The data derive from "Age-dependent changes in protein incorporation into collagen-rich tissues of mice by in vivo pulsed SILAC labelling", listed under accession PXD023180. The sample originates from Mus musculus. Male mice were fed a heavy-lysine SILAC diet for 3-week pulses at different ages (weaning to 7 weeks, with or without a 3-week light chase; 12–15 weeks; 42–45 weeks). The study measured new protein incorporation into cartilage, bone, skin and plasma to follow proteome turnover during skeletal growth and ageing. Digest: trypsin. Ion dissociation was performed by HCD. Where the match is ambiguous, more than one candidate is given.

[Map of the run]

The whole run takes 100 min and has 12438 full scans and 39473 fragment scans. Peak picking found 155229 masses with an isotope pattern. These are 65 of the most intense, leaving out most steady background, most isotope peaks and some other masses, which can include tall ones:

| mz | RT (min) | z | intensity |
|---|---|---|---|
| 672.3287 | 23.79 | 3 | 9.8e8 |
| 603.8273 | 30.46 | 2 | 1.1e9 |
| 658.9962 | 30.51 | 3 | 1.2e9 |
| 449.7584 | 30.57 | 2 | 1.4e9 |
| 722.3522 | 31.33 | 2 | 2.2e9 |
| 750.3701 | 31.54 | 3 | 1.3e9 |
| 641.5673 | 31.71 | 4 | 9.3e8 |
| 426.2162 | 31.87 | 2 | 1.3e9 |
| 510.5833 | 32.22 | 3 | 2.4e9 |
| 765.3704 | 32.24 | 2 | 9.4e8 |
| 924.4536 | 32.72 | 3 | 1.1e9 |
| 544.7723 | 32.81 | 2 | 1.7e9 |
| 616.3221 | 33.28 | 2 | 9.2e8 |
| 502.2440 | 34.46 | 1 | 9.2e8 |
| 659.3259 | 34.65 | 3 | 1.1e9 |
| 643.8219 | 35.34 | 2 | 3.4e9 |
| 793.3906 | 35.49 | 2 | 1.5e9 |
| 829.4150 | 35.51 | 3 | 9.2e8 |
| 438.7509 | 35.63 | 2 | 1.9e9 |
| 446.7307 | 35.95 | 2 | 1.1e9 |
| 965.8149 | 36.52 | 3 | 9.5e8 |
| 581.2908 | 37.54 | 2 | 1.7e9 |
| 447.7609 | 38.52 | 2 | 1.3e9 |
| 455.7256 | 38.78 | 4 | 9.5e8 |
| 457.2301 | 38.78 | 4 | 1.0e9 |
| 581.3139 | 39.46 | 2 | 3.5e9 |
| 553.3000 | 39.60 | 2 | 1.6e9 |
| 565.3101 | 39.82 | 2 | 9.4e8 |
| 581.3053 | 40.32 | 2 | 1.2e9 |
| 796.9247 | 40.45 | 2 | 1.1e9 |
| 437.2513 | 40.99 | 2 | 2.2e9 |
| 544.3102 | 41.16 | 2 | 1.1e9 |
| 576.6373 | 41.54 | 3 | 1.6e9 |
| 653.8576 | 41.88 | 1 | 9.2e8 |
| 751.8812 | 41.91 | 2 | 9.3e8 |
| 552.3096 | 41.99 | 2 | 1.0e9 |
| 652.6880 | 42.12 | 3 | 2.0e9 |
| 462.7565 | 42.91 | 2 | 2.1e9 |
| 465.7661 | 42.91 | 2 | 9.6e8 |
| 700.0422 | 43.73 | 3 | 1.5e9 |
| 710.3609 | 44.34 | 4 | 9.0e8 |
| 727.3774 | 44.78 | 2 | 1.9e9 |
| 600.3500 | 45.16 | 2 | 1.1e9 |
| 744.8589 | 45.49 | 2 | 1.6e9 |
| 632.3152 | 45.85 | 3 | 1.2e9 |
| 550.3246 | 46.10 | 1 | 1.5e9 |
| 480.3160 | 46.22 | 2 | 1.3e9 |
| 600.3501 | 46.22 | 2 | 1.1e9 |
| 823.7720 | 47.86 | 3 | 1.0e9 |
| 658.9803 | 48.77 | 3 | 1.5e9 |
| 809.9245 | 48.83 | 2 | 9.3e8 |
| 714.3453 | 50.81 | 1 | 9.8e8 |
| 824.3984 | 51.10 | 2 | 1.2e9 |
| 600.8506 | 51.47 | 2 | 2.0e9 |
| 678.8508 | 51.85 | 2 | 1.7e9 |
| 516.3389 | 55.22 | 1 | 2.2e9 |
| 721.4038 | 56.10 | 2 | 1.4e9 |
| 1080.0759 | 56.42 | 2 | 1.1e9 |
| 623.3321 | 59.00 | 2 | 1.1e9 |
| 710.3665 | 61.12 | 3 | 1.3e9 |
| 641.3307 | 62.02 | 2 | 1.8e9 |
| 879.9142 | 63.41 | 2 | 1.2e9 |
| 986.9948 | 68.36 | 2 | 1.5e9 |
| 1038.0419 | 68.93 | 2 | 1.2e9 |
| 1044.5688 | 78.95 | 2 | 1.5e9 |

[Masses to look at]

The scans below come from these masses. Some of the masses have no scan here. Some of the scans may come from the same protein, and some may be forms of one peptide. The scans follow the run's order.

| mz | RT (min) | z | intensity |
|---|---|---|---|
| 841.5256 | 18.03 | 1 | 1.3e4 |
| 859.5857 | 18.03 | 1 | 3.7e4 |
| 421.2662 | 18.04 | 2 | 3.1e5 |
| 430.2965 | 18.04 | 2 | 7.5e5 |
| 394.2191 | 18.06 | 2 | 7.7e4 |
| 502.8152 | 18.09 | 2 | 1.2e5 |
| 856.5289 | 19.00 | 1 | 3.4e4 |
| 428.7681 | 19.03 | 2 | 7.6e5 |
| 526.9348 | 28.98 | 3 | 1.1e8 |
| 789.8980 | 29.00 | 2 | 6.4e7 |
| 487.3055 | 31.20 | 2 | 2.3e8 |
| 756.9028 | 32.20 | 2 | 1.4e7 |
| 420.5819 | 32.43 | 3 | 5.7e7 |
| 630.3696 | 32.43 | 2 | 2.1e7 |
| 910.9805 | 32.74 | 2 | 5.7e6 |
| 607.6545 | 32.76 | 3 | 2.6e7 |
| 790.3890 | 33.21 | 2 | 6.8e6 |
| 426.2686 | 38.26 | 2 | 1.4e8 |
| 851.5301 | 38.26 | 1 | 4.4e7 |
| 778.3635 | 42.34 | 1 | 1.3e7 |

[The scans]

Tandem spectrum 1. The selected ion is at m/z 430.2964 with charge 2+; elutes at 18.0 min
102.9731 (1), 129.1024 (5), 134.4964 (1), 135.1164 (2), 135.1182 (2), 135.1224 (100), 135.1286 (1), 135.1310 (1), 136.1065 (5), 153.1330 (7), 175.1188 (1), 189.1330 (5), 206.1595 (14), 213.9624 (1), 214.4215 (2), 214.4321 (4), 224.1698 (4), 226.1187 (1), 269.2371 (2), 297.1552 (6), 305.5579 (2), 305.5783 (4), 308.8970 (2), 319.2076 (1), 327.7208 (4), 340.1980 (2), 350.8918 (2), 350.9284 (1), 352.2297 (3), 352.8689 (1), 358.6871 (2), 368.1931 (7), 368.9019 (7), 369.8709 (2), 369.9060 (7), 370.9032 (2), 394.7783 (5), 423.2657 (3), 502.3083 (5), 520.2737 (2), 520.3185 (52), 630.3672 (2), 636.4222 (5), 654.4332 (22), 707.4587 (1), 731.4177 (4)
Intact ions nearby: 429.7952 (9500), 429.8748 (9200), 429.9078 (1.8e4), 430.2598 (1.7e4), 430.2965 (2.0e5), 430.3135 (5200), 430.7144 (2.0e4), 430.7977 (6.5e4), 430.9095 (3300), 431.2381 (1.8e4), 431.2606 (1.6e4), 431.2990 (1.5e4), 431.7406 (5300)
Peak assignments:
135.12	y1-H2O
136.11	y1-NH3
153.13	y1
189.13	b2-NH3
206.16	b2
224.17	y2
226.12	PAG internal
269.24	K[Label:13C(6)]K[Label:13C(6)] internal
297.16	PAGA internal
319.21	y7-NH3++
327.72	y7++
352.23	y4
368.19	PAGAA internal
394.78	y8++
423.27	y5
520.32	y6
636.42	b7
654.43	y7
707.46	b8
Candidate: AK[Label:13C(6)]K[Label:13C(6)]PAGAAK[Label:13C(6)] (prob. 99%)

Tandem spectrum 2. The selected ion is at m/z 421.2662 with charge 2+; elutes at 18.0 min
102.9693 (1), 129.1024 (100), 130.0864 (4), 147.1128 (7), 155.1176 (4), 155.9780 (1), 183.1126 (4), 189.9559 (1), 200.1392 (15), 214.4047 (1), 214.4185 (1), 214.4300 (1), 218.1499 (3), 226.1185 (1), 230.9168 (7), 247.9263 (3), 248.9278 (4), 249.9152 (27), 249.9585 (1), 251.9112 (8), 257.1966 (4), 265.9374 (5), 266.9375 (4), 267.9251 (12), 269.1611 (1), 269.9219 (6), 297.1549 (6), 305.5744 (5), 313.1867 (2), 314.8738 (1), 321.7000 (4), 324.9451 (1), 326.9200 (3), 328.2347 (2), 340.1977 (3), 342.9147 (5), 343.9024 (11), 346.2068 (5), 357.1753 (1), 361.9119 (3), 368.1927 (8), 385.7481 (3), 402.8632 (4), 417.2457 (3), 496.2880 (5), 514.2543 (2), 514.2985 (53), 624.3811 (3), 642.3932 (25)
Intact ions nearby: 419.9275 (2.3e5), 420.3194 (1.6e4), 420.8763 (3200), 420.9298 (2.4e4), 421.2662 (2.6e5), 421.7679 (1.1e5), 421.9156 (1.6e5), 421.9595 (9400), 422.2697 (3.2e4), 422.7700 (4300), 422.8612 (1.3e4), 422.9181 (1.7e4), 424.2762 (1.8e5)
Peak assignments:
129.10	y1-H2O
130.09	y1-NH3
147.11	y1
183.11	b2-NH3
200.14	b2
218.15	y2
226.12	PAG internal
297.15	PAGA internal
313.19	y7-NH3++
321.70	y7++
328.23	b3
346.21	y4
368.19	PAGAA internal
385.75	y8++
417.25	y5
514.30	y6
624.38	b7
642.39	y7
Candidate: AKKPAGAAK (prob. 99%)

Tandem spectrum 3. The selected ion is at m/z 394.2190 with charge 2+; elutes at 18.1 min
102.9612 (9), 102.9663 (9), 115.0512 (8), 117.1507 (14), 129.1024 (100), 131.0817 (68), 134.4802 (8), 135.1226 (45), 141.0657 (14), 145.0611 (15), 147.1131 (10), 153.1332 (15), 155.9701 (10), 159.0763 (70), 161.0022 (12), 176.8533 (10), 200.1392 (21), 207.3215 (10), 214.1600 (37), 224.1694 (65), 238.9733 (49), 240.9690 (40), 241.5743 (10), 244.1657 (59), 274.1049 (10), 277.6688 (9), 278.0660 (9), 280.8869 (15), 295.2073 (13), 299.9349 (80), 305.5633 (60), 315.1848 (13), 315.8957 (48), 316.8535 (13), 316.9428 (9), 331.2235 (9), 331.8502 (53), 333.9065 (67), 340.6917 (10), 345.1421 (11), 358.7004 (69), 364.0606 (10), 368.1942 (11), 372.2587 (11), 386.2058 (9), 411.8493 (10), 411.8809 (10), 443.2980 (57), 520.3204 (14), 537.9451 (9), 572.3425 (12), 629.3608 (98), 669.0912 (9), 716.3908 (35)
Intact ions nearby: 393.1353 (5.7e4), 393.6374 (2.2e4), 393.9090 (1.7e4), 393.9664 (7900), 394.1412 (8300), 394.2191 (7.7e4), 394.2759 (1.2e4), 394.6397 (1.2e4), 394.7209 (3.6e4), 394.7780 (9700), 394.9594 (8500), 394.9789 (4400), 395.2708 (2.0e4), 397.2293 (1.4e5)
Peak assignments:
129.10	y1-H2O
131.08	a2
141.07	b2-H2O
147.11	y1
159.08	b2
244.17	y2
274.10	SGE internal
277.67	y5-H2O++
315.18	y6++
345.14	b4
358.70	y7++
372.26	y3
386.21	GEAK internal
443.30	y4
572.34	y5
629.36	y6
716.39	y7
Candidate: ASGEAKPK (prob. 99%)

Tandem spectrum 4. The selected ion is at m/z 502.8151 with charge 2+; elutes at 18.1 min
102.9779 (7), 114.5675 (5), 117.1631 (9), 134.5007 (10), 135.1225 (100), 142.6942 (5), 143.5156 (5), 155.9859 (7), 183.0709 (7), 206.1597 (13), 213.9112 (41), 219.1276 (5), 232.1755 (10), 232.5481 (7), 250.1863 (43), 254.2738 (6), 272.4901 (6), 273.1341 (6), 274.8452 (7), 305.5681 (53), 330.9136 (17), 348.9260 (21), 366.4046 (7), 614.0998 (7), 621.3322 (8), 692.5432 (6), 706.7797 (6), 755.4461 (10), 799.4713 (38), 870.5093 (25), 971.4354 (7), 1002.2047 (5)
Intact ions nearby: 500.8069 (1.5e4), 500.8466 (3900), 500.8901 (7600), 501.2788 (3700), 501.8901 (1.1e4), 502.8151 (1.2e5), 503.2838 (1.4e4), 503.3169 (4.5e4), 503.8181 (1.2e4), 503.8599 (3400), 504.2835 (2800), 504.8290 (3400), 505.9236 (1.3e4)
Peak assignments:
135.12	y1-H2O
206.16	b2
232.18	y2-H2O
250.19	y2
621.33	b7
755.45	b8
799.47	y8
870.51	y9
Candidate: K[Label:13C(6)]AASGEAK[Label:13C(6)]PK[Label:13C(6)] (prob. 80%) or something unlisted (prob. 20%)

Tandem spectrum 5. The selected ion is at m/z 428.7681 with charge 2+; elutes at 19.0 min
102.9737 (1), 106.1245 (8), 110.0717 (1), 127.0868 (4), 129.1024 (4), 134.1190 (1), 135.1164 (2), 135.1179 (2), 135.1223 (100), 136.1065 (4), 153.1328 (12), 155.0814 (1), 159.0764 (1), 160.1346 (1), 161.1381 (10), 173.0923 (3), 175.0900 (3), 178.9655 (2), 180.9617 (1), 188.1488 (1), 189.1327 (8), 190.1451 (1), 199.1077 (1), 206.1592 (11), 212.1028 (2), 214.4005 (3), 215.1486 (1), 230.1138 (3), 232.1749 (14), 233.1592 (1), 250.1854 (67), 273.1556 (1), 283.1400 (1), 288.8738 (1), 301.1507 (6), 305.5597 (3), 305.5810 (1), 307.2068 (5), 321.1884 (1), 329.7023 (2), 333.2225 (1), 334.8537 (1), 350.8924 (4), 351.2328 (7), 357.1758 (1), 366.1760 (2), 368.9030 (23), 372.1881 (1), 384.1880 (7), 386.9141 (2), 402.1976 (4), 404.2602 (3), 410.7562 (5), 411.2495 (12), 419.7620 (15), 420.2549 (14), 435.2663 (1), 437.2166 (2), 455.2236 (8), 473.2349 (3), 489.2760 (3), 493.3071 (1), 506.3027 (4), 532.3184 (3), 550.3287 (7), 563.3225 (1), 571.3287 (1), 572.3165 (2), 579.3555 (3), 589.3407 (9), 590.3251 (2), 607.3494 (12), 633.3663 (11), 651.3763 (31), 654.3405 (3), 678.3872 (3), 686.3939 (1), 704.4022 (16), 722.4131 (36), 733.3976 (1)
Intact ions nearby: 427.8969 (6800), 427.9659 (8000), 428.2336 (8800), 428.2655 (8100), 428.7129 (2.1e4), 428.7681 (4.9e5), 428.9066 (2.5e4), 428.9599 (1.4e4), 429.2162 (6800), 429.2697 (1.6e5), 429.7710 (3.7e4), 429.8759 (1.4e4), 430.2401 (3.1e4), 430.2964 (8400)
Peak assignments:
135.12	y1-H2O
136.11	y1-NH3
153.13	y1
155.08	AT-H2O internal
159.08	TG internal
173.09	AT internal
188.15	b2-H2O
189.13	b2-NH3
199.11	TP internal
206.16	b2
212.10	ATG-H2O internal
230.11	ATG internal
232.17	y2-H2O
233.16	y2-NH3
250.19	y2
301.15	ATGA internal
307.21	b3
333.22	y3-H2O
351.23	y3
404.26	y4-H2O
419.76	prec-H2O++
420.25	prec-NH3++
435.27	b5
489.28	b6-NH3
493.31	y5
506.30	b6
532.32	y6-H2O
550.33	y6
579.36	a7
589.34	b7-H2O
590.33	b7-NH3
607.35	b7
633.37	y7-H2O
651.38	y7
686.39	b8-H2O
704.40	b8
722.41	y8
Candidate: K[Label:13C(6)]ATGAATPK[Label:13C(6)] (prob. 99%)

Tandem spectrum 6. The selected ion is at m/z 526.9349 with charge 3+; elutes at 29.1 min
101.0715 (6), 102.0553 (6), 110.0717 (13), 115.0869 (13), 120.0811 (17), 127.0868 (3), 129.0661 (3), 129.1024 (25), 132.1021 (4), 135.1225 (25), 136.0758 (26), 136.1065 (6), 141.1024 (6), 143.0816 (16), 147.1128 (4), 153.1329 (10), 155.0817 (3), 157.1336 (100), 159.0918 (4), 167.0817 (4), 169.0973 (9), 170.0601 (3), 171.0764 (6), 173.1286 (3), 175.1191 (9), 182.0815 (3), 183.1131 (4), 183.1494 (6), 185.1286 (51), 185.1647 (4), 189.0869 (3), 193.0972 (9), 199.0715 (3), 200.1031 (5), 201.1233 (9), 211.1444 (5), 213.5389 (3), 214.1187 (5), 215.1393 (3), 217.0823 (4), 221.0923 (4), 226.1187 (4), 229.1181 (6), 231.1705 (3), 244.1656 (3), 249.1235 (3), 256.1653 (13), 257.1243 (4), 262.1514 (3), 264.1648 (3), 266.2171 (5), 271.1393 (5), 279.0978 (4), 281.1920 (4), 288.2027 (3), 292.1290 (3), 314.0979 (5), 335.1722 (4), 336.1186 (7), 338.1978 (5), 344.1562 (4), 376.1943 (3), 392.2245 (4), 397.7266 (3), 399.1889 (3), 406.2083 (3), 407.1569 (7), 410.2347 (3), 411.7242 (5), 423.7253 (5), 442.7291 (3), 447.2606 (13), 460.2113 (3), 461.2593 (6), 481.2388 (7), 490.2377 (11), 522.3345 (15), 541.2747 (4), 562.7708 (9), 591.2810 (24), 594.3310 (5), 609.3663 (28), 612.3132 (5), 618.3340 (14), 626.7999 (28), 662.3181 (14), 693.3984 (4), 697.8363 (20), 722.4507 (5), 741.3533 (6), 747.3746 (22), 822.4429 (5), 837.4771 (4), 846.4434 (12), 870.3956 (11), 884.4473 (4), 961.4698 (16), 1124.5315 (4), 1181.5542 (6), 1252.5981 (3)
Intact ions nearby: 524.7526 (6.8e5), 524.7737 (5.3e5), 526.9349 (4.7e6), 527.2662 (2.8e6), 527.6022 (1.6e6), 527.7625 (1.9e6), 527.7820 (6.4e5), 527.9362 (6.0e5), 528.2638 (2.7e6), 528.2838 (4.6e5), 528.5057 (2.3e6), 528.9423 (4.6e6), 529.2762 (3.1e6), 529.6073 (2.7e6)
Peak assignments:
101.07	AG-CO internal
102.06	imm E
115.09	AA-CO internal
129.07	AG internal
136.08	imm Y
143.08	AA internal
157.13	a2
175.12	y1
185.13	b2
193.10	GY-CO internal
200.10	AAG internal
201.12	VE-CO internal
214.12	AAA internal
221.09	GY internal
229.12	VE internal
256.17	b3
262.15	y2
271.14	AAAG internal
279.10	YD internal
292.13	AGY internal
336.12	GYD internal
376.19	y3
407.16	AGYD internal
423.73	y7++
481.24	y8++
490.24	y4
562.77	y9++
591.28	y10++
626.80	y11++
662.32	y12++
697.84	y13++
747.37	y6
846.44	y7
961.47	b10
1124.53	y9
1181.55	y10
1252.60	y11
Candidate: ALAAAGYDVEKNNSR (prob. 99%)

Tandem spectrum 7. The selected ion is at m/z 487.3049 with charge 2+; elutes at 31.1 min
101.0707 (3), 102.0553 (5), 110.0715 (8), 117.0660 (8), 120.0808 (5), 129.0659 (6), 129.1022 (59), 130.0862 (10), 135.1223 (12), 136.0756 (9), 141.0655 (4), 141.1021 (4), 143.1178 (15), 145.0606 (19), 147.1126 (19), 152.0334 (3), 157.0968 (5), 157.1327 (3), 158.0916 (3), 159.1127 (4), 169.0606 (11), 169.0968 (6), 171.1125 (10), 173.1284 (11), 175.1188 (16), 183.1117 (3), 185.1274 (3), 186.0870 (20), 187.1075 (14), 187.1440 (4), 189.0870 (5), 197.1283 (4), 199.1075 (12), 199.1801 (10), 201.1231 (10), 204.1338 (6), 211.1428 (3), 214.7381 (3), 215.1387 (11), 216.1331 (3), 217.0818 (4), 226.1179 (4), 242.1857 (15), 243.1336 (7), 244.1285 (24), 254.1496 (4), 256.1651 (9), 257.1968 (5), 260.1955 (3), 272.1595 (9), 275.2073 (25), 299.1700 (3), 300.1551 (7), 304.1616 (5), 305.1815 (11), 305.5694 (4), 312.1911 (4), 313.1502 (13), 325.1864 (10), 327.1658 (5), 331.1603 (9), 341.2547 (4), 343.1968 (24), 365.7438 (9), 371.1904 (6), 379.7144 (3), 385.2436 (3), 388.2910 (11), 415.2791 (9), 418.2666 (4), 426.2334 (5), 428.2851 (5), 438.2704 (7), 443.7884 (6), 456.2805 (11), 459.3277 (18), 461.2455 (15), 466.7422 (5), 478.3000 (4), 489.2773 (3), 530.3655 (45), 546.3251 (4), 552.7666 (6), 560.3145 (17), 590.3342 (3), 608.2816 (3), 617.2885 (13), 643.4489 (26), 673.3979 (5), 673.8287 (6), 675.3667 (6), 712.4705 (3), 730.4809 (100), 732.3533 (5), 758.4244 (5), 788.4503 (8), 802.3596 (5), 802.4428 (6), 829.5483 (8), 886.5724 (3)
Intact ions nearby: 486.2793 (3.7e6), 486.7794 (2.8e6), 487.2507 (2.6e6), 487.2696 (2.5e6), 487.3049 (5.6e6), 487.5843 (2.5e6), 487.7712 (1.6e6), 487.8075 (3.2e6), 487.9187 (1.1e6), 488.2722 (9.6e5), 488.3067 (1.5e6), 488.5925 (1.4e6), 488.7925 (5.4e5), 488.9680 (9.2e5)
Peak assignments:
117.07	a2
129.10	y1-H2O
130.09	y1-NH3
145.06	b2
147.11	y1
216.13	a3
226.12	b3-H2O
244.13	b3
254.15	SLA-H2O internal
256.17	LAA internal
257.20	y2-H2O
272.16	SLA internal
275.21	y2
313.15	b4-H2O
331.16	b4
343.20	SLAA internal
365.74	y7++
388.29	y3
415.28	y8++
426.23	b5-H2O
443.79	y9++
459.33	y4
478.30	prec-H2O++
530.37	y5
643.45	y6
712.47	y7-H2O
730.48	y7
829.55	y8
886.57	y9
Candidate: SGVSLAALKK (prob. 99%)

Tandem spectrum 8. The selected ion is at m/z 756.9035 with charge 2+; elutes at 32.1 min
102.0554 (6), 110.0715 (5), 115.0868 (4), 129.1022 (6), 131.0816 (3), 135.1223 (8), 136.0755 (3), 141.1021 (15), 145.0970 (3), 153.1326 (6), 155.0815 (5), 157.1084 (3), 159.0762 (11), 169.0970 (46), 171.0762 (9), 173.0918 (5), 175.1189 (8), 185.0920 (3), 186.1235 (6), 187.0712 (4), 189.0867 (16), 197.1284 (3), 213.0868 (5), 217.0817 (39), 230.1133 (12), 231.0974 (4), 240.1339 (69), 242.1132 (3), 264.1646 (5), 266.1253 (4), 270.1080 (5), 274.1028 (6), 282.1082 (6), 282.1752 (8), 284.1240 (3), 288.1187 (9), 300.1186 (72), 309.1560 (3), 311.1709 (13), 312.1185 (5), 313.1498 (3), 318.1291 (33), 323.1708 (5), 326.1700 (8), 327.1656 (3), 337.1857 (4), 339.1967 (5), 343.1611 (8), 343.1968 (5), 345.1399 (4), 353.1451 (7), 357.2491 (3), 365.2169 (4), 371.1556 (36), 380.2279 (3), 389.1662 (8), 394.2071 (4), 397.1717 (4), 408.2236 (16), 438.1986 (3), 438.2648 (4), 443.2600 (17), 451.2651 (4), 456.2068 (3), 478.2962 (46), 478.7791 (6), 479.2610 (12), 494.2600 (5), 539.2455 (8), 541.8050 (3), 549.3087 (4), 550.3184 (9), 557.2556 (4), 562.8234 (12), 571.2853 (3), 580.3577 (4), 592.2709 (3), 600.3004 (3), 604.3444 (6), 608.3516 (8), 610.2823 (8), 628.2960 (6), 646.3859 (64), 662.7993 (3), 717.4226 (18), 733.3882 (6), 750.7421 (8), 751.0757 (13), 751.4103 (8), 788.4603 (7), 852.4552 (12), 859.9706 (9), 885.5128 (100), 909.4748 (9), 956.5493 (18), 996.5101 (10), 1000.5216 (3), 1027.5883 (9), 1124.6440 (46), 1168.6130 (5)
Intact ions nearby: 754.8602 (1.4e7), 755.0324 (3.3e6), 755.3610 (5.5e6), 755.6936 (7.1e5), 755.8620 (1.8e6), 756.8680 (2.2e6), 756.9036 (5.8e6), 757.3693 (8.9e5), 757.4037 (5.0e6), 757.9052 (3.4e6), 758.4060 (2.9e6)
Peak assignments:
102.06	imm E
135.12	y1-H2O
141.10	AP-CO internal
145.10	TA-CO internal
153.13	y1
155.08	TA-H2O internal
169.10	AP internal
173.09	TA internal
189.09	a2
197.13	PV internal
213.09	ET-H2O internal
217.08	b2
231.10	ET internal
240.13	APA internal
264.16	y2-H2O
282.18	y2
300.12	b3-H2O
311.17	APAA internal
318.13	b3
326.17	PVE internal
337.19	PAAP internal
365.22	PAPV internal
371.16	b4-H2O
389.17	b4
408.22	PAAPA internal
443.26	y9++
478.30	y4
478.78	y10++
479.26	PAAPAA internal
494.26	PAPVE internal
539.25	b6-H2O
557.26	b6
562.82	y12++
600.30	a7
610.28	b7-H2O
628.30	b7
646.39	y6
717.42	y7
788.46	y8
885.51	y9
956.55	y10
1027.59	y11
1124.64	y12
Candidate: SETAPAAPAAPAPVEK[Label:13C(6)] (prob. 99%)

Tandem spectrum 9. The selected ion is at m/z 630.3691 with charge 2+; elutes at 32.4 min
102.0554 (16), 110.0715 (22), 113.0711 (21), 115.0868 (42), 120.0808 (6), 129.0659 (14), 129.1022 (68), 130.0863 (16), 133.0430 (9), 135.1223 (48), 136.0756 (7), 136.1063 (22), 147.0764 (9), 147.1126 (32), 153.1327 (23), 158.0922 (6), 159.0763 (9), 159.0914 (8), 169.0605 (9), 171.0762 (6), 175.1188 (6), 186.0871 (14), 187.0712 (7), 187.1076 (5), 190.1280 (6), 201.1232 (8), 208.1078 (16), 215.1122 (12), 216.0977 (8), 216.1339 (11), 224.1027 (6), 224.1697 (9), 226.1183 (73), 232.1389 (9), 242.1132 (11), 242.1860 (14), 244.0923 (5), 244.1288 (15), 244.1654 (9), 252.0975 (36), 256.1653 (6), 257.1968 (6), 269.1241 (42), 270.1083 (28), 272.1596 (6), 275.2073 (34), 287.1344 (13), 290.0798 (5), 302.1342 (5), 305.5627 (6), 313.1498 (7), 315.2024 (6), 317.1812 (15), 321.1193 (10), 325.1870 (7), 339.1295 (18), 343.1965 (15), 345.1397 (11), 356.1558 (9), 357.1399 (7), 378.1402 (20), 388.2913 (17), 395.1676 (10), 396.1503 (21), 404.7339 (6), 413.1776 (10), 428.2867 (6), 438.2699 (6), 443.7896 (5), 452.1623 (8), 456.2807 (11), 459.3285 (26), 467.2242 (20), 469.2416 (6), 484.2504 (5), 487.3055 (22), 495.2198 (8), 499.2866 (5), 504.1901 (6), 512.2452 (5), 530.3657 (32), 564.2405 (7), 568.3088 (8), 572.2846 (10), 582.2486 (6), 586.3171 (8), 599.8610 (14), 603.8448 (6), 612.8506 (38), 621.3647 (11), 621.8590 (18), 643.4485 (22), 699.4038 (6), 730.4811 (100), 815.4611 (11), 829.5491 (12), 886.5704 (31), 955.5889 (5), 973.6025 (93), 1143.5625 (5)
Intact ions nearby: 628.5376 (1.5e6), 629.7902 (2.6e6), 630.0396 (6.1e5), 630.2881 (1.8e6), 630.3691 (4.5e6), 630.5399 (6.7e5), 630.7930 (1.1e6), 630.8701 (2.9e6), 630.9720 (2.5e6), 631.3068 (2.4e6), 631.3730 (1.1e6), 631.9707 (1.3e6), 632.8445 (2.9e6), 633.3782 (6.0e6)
Compared with scan 7, this peptide measures about 286.13 Da heavier. Shared peaks include scan 7's y3, y4, y5, y6, y7, y8, y9 and y9++.
Peak assignments:
102.06	a1
129.10	y1-H2O
130.09	y1-NH3
147.11	y1
226.12	SGV-H2O internal
244.13	SGV internal
256.17	LAA internal
257.20	y2-H2O
269.12	b2-H2O
270.11	b2-NH3
272.16	SLA internal
275.21	y2
287.13	b2
343.20	SLAA internal
356.16	b3-H2O
357.14	b3-NH3
388.29	y3
413.18	b4-H2O
443.79	y9++
459.33	y4
487.31	y10++
512.25	b5-H2O
530.37	y5
621.36	prec-H2O++
621.86	prec-NH3++
643.45	y6
730.48	y7
829.55	y8
886.57	y9
955.59	y10-H2O
973.60	y10
Candidate: ER[Deamidated]SGVSLAALKK (prob. 90%)

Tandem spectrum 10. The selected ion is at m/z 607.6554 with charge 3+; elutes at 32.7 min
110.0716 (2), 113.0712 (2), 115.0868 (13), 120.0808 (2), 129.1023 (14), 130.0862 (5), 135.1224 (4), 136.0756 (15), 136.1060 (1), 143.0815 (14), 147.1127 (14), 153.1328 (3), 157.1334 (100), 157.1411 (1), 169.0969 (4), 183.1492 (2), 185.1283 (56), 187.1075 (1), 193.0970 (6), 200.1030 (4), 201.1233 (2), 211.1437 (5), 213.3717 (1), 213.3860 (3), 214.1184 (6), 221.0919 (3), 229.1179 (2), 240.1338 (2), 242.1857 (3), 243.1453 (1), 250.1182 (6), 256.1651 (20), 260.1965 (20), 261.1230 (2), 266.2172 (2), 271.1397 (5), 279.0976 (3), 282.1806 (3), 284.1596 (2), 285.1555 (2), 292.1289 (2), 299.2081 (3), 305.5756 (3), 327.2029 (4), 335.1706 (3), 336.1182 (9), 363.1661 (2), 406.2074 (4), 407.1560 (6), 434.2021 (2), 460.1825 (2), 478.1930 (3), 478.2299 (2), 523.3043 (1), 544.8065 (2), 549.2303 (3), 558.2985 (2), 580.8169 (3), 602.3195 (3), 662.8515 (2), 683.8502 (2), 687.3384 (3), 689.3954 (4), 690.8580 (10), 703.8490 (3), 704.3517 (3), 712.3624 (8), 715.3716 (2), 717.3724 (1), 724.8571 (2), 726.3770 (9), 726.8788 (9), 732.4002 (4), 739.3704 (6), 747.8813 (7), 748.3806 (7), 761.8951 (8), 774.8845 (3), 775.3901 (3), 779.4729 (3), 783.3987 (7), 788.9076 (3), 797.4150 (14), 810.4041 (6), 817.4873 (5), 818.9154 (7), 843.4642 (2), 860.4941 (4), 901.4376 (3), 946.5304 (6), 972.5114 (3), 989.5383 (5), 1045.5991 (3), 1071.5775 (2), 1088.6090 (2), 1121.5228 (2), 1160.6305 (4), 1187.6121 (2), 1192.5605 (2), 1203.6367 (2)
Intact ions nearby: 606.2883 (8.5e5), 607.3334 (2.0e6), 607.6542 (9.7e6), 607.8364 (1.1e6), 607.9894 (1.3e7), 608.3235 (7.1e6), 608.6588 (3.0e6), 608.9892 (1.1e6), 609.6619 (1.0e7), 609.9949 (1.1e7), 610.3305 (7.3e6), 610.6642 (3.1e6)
Relative to scan 6, the neutral mass is about 242.16 Da heavier. Recurring here: that scan's b2 and b3. Shifted by that mass, divided by the ion's charge: scan 6's y4 to 732.40 (y6 here), y6 to 989.54 (y8 here), y7 to 1088.61 (y9 here), y7++ to 544.81 (y9++ here), y8++ to 602.32 (y10++ here).
Peak assignments:
115.09	AA-CO internal
129.10	y1-H2O
130.09	y1-NH3
136.08	imm Y
143.08	AA internal
147.11	y1
157.13	a2
185.13	b2
193.10	GY-CO internal
200.10	AAG internal
201.12	VE-CO internal
214.12	AAA internal
221.09	GY internal
229.12	VE internal
242.19	y2-H2O
243.15	KN internal
256.17	b3
260.20	y2
271.14	AAAG internal
279.10	YD internal
292.13	AGY internal
299.21	a4
327.20	b4
336.12	GYD internal
363.17	AAGY internal
407.16	AGYD internal
544.81	y9++
602.32	y10++
683.85	y11++
703.85	y12-NH3++
704.35	y12-NH3++ isotope
712.36	y12++
715.37	y6-NH3
732.40	y6
739.37	y13-NH3++
747.88	y13++
748.38	y13++ isotope
774.88	y14-NH3++
775.39	y14-NH3++ isotope
783.40	y14++
810.40	y15-NH3++
818.92	y15++
843.46	y7-NH3
860.49	y7
972.51	y8-NH3
989.54	y8
1071.58	y9-NH3
1088.61	y9
1203.64	y10
Candidate: ALAAAGYDVEKNNSR[Deamidated]IK (prob. 85%) or something unlisted (prob. 15%)

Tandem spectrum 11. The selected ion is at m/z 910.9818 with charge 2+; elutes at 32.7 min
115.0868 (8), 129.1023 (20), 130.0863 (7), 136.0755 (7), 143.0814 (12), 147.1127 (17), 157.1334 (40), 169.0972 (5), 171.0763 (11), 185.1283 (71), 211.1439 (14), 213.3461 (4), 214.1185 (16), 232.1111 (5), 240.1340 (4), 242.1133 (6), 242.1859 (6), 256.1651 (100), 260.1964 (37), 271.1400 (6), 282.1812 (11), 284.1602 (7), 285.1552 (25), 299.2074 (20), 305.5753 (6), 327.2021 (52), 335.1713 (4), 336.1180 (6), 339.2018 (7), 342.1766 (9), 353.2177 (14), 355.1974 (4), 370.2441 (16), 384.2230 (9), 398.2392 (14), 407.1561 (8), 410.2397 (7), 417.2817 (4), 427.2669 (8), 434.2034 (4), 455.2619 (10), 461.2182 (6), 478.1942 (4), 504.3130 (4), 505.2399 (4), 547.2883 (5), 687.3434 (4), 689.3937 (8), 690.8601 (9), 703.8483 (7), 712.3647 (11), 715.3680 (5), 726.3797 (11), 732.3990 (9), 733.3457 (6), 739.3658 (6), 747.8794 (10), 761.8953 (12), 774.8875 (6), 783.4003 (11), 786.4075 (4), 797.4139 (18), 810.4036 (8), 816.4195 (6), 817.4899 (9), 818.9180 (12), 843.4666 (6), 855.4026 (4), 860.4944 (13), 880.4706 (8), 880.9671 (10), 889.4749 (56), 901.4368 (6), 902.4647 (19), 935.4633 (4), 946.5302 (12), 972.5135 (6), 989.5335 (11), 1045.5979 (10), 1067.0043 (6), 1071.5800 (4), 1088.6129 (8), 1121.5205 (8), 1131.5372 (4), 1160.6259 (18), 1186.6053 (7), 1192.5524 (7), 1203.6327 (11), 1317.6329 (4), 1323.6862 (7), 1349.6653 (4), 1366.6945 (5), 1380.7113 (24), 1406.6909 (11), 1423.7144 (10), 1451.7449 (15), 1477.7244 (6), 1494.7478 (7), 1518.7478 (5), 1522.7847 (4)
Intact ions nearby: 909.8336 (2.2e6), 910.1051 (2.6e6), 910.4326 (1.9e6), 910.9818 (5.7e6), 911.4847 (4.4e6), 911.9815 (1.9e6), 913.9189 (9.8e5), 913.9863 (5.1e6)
The same neutral mass as scan 10, in a different charge state and at about the same time. The peaks in common include that scan's y7, y8, y9, y10, y12++, y13++, y14++ and y15++.
Peak assignments:
115.09	AA-CO internal
129.10	y1-H2O
130.09	y1-NH3
136.08	imm Y
143.08	AA internal
147.11	y1
157.13	a2
185.13	b2
214.12	AAA internal
242.19	y2-H2O
256.17	b3
260.20	y2
271.14	AAAG internal
299.21	a4
327.20	b4
336.12	GYD internal
370.24	a5
398.24	b5
407.16	AGYD internal
417.28	y3
427.27	a6
455.26	b6
504.31	y4
703.85	y12-NH3++
712.36	y12++
715.37	y6-NH3
732.40	y6
733.35	b8
739.37	y13-NH3++
747.88	y13++
774.89	y14-NH3++
783.40	y14++
810.40	y15-NH3++
818.92	y15++
843.47	y7-NH3
860.49	y7
902.46	prec-NH3++
972.51	y8-NH3
989.53	y8
1071.58	y9-NH3
1088.61	y9
1186.61	y10-NH3
1203.63	y10
1317.63	b13
1349.67	y11-NH3
1366.69	y11
1406.69	y12-NH3
1423.71	y12
1477.72	y13-NH3
1494.75	y13
Candidate: ALAAAGYDVEKNNSR[Deamidated]IK (prob. 90%)

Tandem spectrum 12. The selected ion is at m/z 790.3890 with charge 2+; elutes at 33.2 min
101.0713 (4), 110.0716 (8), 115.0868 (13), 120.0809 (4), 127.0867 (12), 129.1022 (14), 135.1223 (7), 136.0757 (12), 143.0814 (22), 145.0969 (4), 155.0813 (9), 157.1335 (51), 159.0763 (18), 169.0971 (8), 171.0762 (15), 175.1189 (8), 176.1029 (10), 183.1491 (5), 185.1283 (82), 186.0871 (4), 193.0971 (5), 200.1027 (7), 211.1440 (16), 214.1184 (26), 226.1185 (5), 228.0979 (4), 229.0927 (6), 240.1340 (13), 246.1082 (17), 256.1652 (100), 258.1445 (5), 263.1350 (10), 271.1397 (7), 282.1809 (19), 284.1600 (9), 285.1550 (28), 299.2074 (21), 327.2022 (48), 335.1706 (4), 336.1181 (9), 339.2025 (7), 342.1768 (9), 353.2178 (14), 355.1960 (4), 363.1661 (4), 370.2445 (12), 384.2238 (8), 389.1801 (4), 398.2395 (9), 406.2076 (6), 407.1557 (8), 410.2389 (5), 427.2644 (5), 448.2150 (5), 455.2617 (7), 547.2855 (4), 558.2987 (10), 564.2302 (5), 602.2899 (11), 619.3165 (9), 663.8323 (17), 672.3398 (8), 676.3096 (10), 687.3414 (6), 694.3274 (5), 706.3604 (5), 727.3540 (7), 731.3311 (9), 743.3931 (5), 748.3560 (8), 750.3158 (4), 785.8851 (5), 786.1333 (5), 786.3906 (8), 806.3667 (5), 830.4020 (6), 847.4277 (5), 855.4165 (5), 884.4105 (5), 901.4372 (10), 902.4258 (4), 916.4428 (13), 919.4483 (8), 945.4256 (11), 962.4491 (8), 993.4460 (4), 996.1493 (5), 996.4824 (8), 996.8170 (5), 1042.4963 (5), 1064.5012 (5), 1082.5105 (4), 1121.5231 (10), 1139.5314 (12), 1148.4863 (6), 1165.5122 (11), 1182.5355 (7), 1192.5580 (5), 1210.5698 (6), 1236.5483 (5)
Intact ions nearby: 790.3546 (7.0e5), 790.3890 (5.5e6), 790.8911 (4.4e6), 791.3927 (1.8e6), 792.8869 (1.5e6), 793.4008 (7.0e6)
Relative to scan 6, this peptide measures about 0.98 Da heavier. The peaks in common include that scan's b2 and b3. Moved by the same mass: scan 6's y1 to 176.10, y2 to 263.14, y6 to 748.36, y7 to 847.43, y10 to 1182.54.
Peak assignments:
115.09	AA-CO internal
136.08	imm Y
143.08	AA internal
157.13	a2
159.08	y1-NH3
176.10	y1
185.13	b2
200.10	AAG internal
214.12	AAA internal
229.09	NN internal
240.13	EK-H2O internal
246.11	y2-NH3
256.17	b3
258.14	EK internal
263.14	y2
271.14	AAAG internal
299.21	a4
327.20	b4
336.12	GYD internal
363.17	AAGY internal
370.24	a5
398.24	b5
407.16	AGYD internal
427.26	a6
455.26	b6
602.29	y5-NH3
619.32	y5
694.33	b14-NH3++
731.33	y6-NH3
748.36	y6
830.40	y7-NH3
847.43	y7
945.43	y8-NH3
962.45	y8
1165.51	y10-NH3
1182.54	y10
1236.55	y11-NH3
Candidate: ALAAAGYDVEKNNSR[Deamidated] (prob. 90%)

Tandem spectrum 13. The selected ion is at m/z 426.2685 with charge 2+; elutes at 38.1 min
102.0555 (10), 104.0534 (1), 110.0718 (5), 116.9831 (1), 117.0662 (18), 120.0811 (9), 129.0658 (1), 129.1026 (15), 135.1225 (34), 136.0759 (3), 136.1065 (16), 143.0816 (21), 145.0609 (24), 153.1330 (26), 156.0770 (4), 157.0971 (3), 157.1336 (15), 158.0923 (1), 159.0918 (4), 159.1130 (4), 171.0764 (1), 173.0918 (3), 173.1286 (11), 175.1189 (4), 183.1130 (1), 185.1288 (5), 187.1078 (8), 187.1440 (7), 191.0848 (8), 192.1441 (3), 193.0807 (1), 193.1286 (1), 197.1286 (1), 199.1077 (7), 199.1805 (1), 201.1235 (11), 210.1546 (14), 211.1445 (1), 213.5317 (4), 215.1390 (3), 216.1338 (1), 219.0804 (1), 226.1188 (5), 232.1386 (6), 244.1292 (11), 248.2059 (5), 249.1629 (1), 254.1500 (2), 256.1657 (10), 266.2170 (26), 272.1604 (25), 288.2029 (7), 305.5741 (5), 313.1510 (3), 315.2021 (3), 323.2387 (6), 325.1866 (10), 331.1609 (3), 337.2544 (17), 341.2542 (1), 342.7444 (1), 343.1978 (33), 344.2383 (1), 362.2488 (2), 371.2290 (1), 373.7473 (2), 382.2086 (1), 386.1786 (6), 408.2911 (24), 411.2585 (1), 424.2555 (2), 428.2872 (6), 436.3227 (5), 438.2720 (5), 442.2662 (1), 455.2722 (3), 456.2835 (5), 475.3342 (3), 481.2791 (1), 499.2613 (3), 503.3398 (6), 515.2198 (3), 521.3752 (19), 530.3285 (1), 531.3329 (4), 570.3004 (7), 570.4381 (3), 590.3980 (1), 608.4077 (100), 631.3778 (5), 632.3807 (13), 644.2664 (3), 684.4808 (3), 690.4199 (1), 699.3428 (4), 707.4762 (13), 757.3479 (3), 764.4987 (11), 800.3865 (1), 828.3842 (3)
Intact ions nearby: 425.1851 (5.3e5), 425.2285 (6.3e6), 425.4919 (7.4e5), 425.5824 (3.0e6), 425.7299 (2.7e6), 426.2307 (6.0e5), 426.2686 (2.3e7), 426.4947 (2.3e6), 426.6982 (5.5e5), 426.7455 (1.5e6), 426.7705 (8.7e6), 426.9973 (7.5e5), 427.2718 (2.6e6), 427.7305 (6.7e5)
Compared with scan 7, the neutral mass is about 122.07 Da lighter. Shared peaks include that scan's b2, b3 and b4. Shifted by that mass: scan 7's y2 to 153.13 (y1 here), y3 to 266.22 (y2 here), y4 to 337.25 (y3 here), y5 to 408.29 (y4 here), y6 to 521.38 (y5 here).
Peak assignments:
117.07	a2
129.10	GV-CO internal
135.12	y1-H2O
136.11	y1-NH3
143.08	AA internal
145.06	b2
153.13	y1
157.10	GV internal
157.13	LA-CO internal
159.11	VS-CO internal
173.13	SL-CO internal
183.11	SL-H2O internal
185.13	LA internal
187.11	VS internal
201.12	SL internal
216.13	a3
226.12	b3-H2O
244.13	b3
248.21	y2-H2O
254.15	SLA-H2O internal
256.17	LAA internal
266.22	y2
272.16	SLA internal
313.15	b4-H2O
331.16	b4
337.25	y3
343.20	SLAA internal
371.23	VSLA internal
373.75	y8-H2O++
408.29	y4
521.38	y5
590.40	y6-H2O
608.41	y6
707.48	y7
764.50	y8
Candidate: SGVSLAALK[Label:13C(6)] (prob. 99%)

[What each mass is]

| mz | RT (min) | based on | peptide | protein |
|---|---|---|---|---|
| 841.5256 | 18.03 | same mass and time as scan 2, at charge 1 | AKKPAGAAK | H1-3 (or a close relative) |
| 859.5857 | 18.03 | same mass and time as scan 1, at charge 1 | AK[Label:13C(6)]K[Label:13C(6)]PAGAAK[Label:13C(6)] | H1-3 (or a close relative) |
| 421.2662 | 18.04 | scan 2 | AKKPAGAAK | H1-3 (or a close relative) |
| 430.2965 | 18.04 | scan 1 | AK[Label:13C(6)]K[Label:13C(6)]PAGAAK[Label:13C(6)] | H1-3 (or a close relative) |
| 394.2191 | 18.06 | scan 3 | ASGEAKPK | H1-3 (or a close relative) |
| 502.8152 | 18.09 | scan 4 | K[Label:13C(6)]AASGEAK[Label:13C(6)]PK[Label:13C(6)] (uncertain) | H1-3 (or a close relative), if the peptide is right |
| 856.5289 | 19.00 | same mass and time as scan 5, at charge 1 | K[Label:13C(6)]ATGAATPK[Label:13C(6)] | H1-3 (or a close relative) |
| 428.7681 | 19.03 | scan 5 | K[Label:13C(6)]ATGAATPK[Label:13C(6)] | H1-3 (or a close relative) |
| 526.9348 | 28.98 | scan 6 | ALAAAGYDVEKNNSR | H1-3 (or a close relative) |
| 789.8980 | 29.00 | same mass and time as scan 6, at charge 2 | ALAAAGYDVEKNNSR | H1-3 (or a close relative) |
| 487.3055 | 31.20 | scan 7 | SGVSLAALKK | H1-3 (or a close relative) |
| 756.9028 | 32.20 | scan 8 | SETAPAAPAAPAPVEK[Label:13C(6)] | H1-3 |
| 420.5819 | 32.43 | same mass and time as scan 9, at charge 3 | ER[Deamidated]SGVSLAALKK | H1-3 (or a close relative) |
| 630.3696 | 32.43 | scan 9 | ER[Deamidated]SGVSLAALKK | H1-3 (or a close relative) |
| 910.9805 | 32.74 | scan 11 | ALAAAGYDVEKNNSR[Deamidated]IK | H1-3 (or a close relative) |
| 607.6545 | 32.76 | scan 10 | ALAAAGYDVEKNNSR[Deamidated]IK | H1-3 (or a close relative) |
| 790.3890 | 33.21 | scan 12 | ALAAAGYDVEKNNSR[Deamidated] | H1-3 (or a close relative) |
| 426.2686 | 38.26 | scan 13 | SGVSLAALK[Label:13C(6)] | H1-3 (or a close relative) |
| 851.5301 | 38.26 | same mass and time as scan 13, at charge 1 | SGVSLAALK[Label:13C(6)] | H1-3 (or a close relative) |
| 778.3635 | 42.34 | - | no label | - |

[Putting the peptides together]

- Scans 1, 2, 3, 5, 6, 7, 8, 9, 10, 11, 12 and 13: 9 peptides of Histone H1.3 (H1-3, P43277). These scans cover residues 2-17, 54-82, 113-120, 129-137 and 141-149 of its 221 residues. 8 of the peptides could also come from a close relative. Scan 4 may belong here too.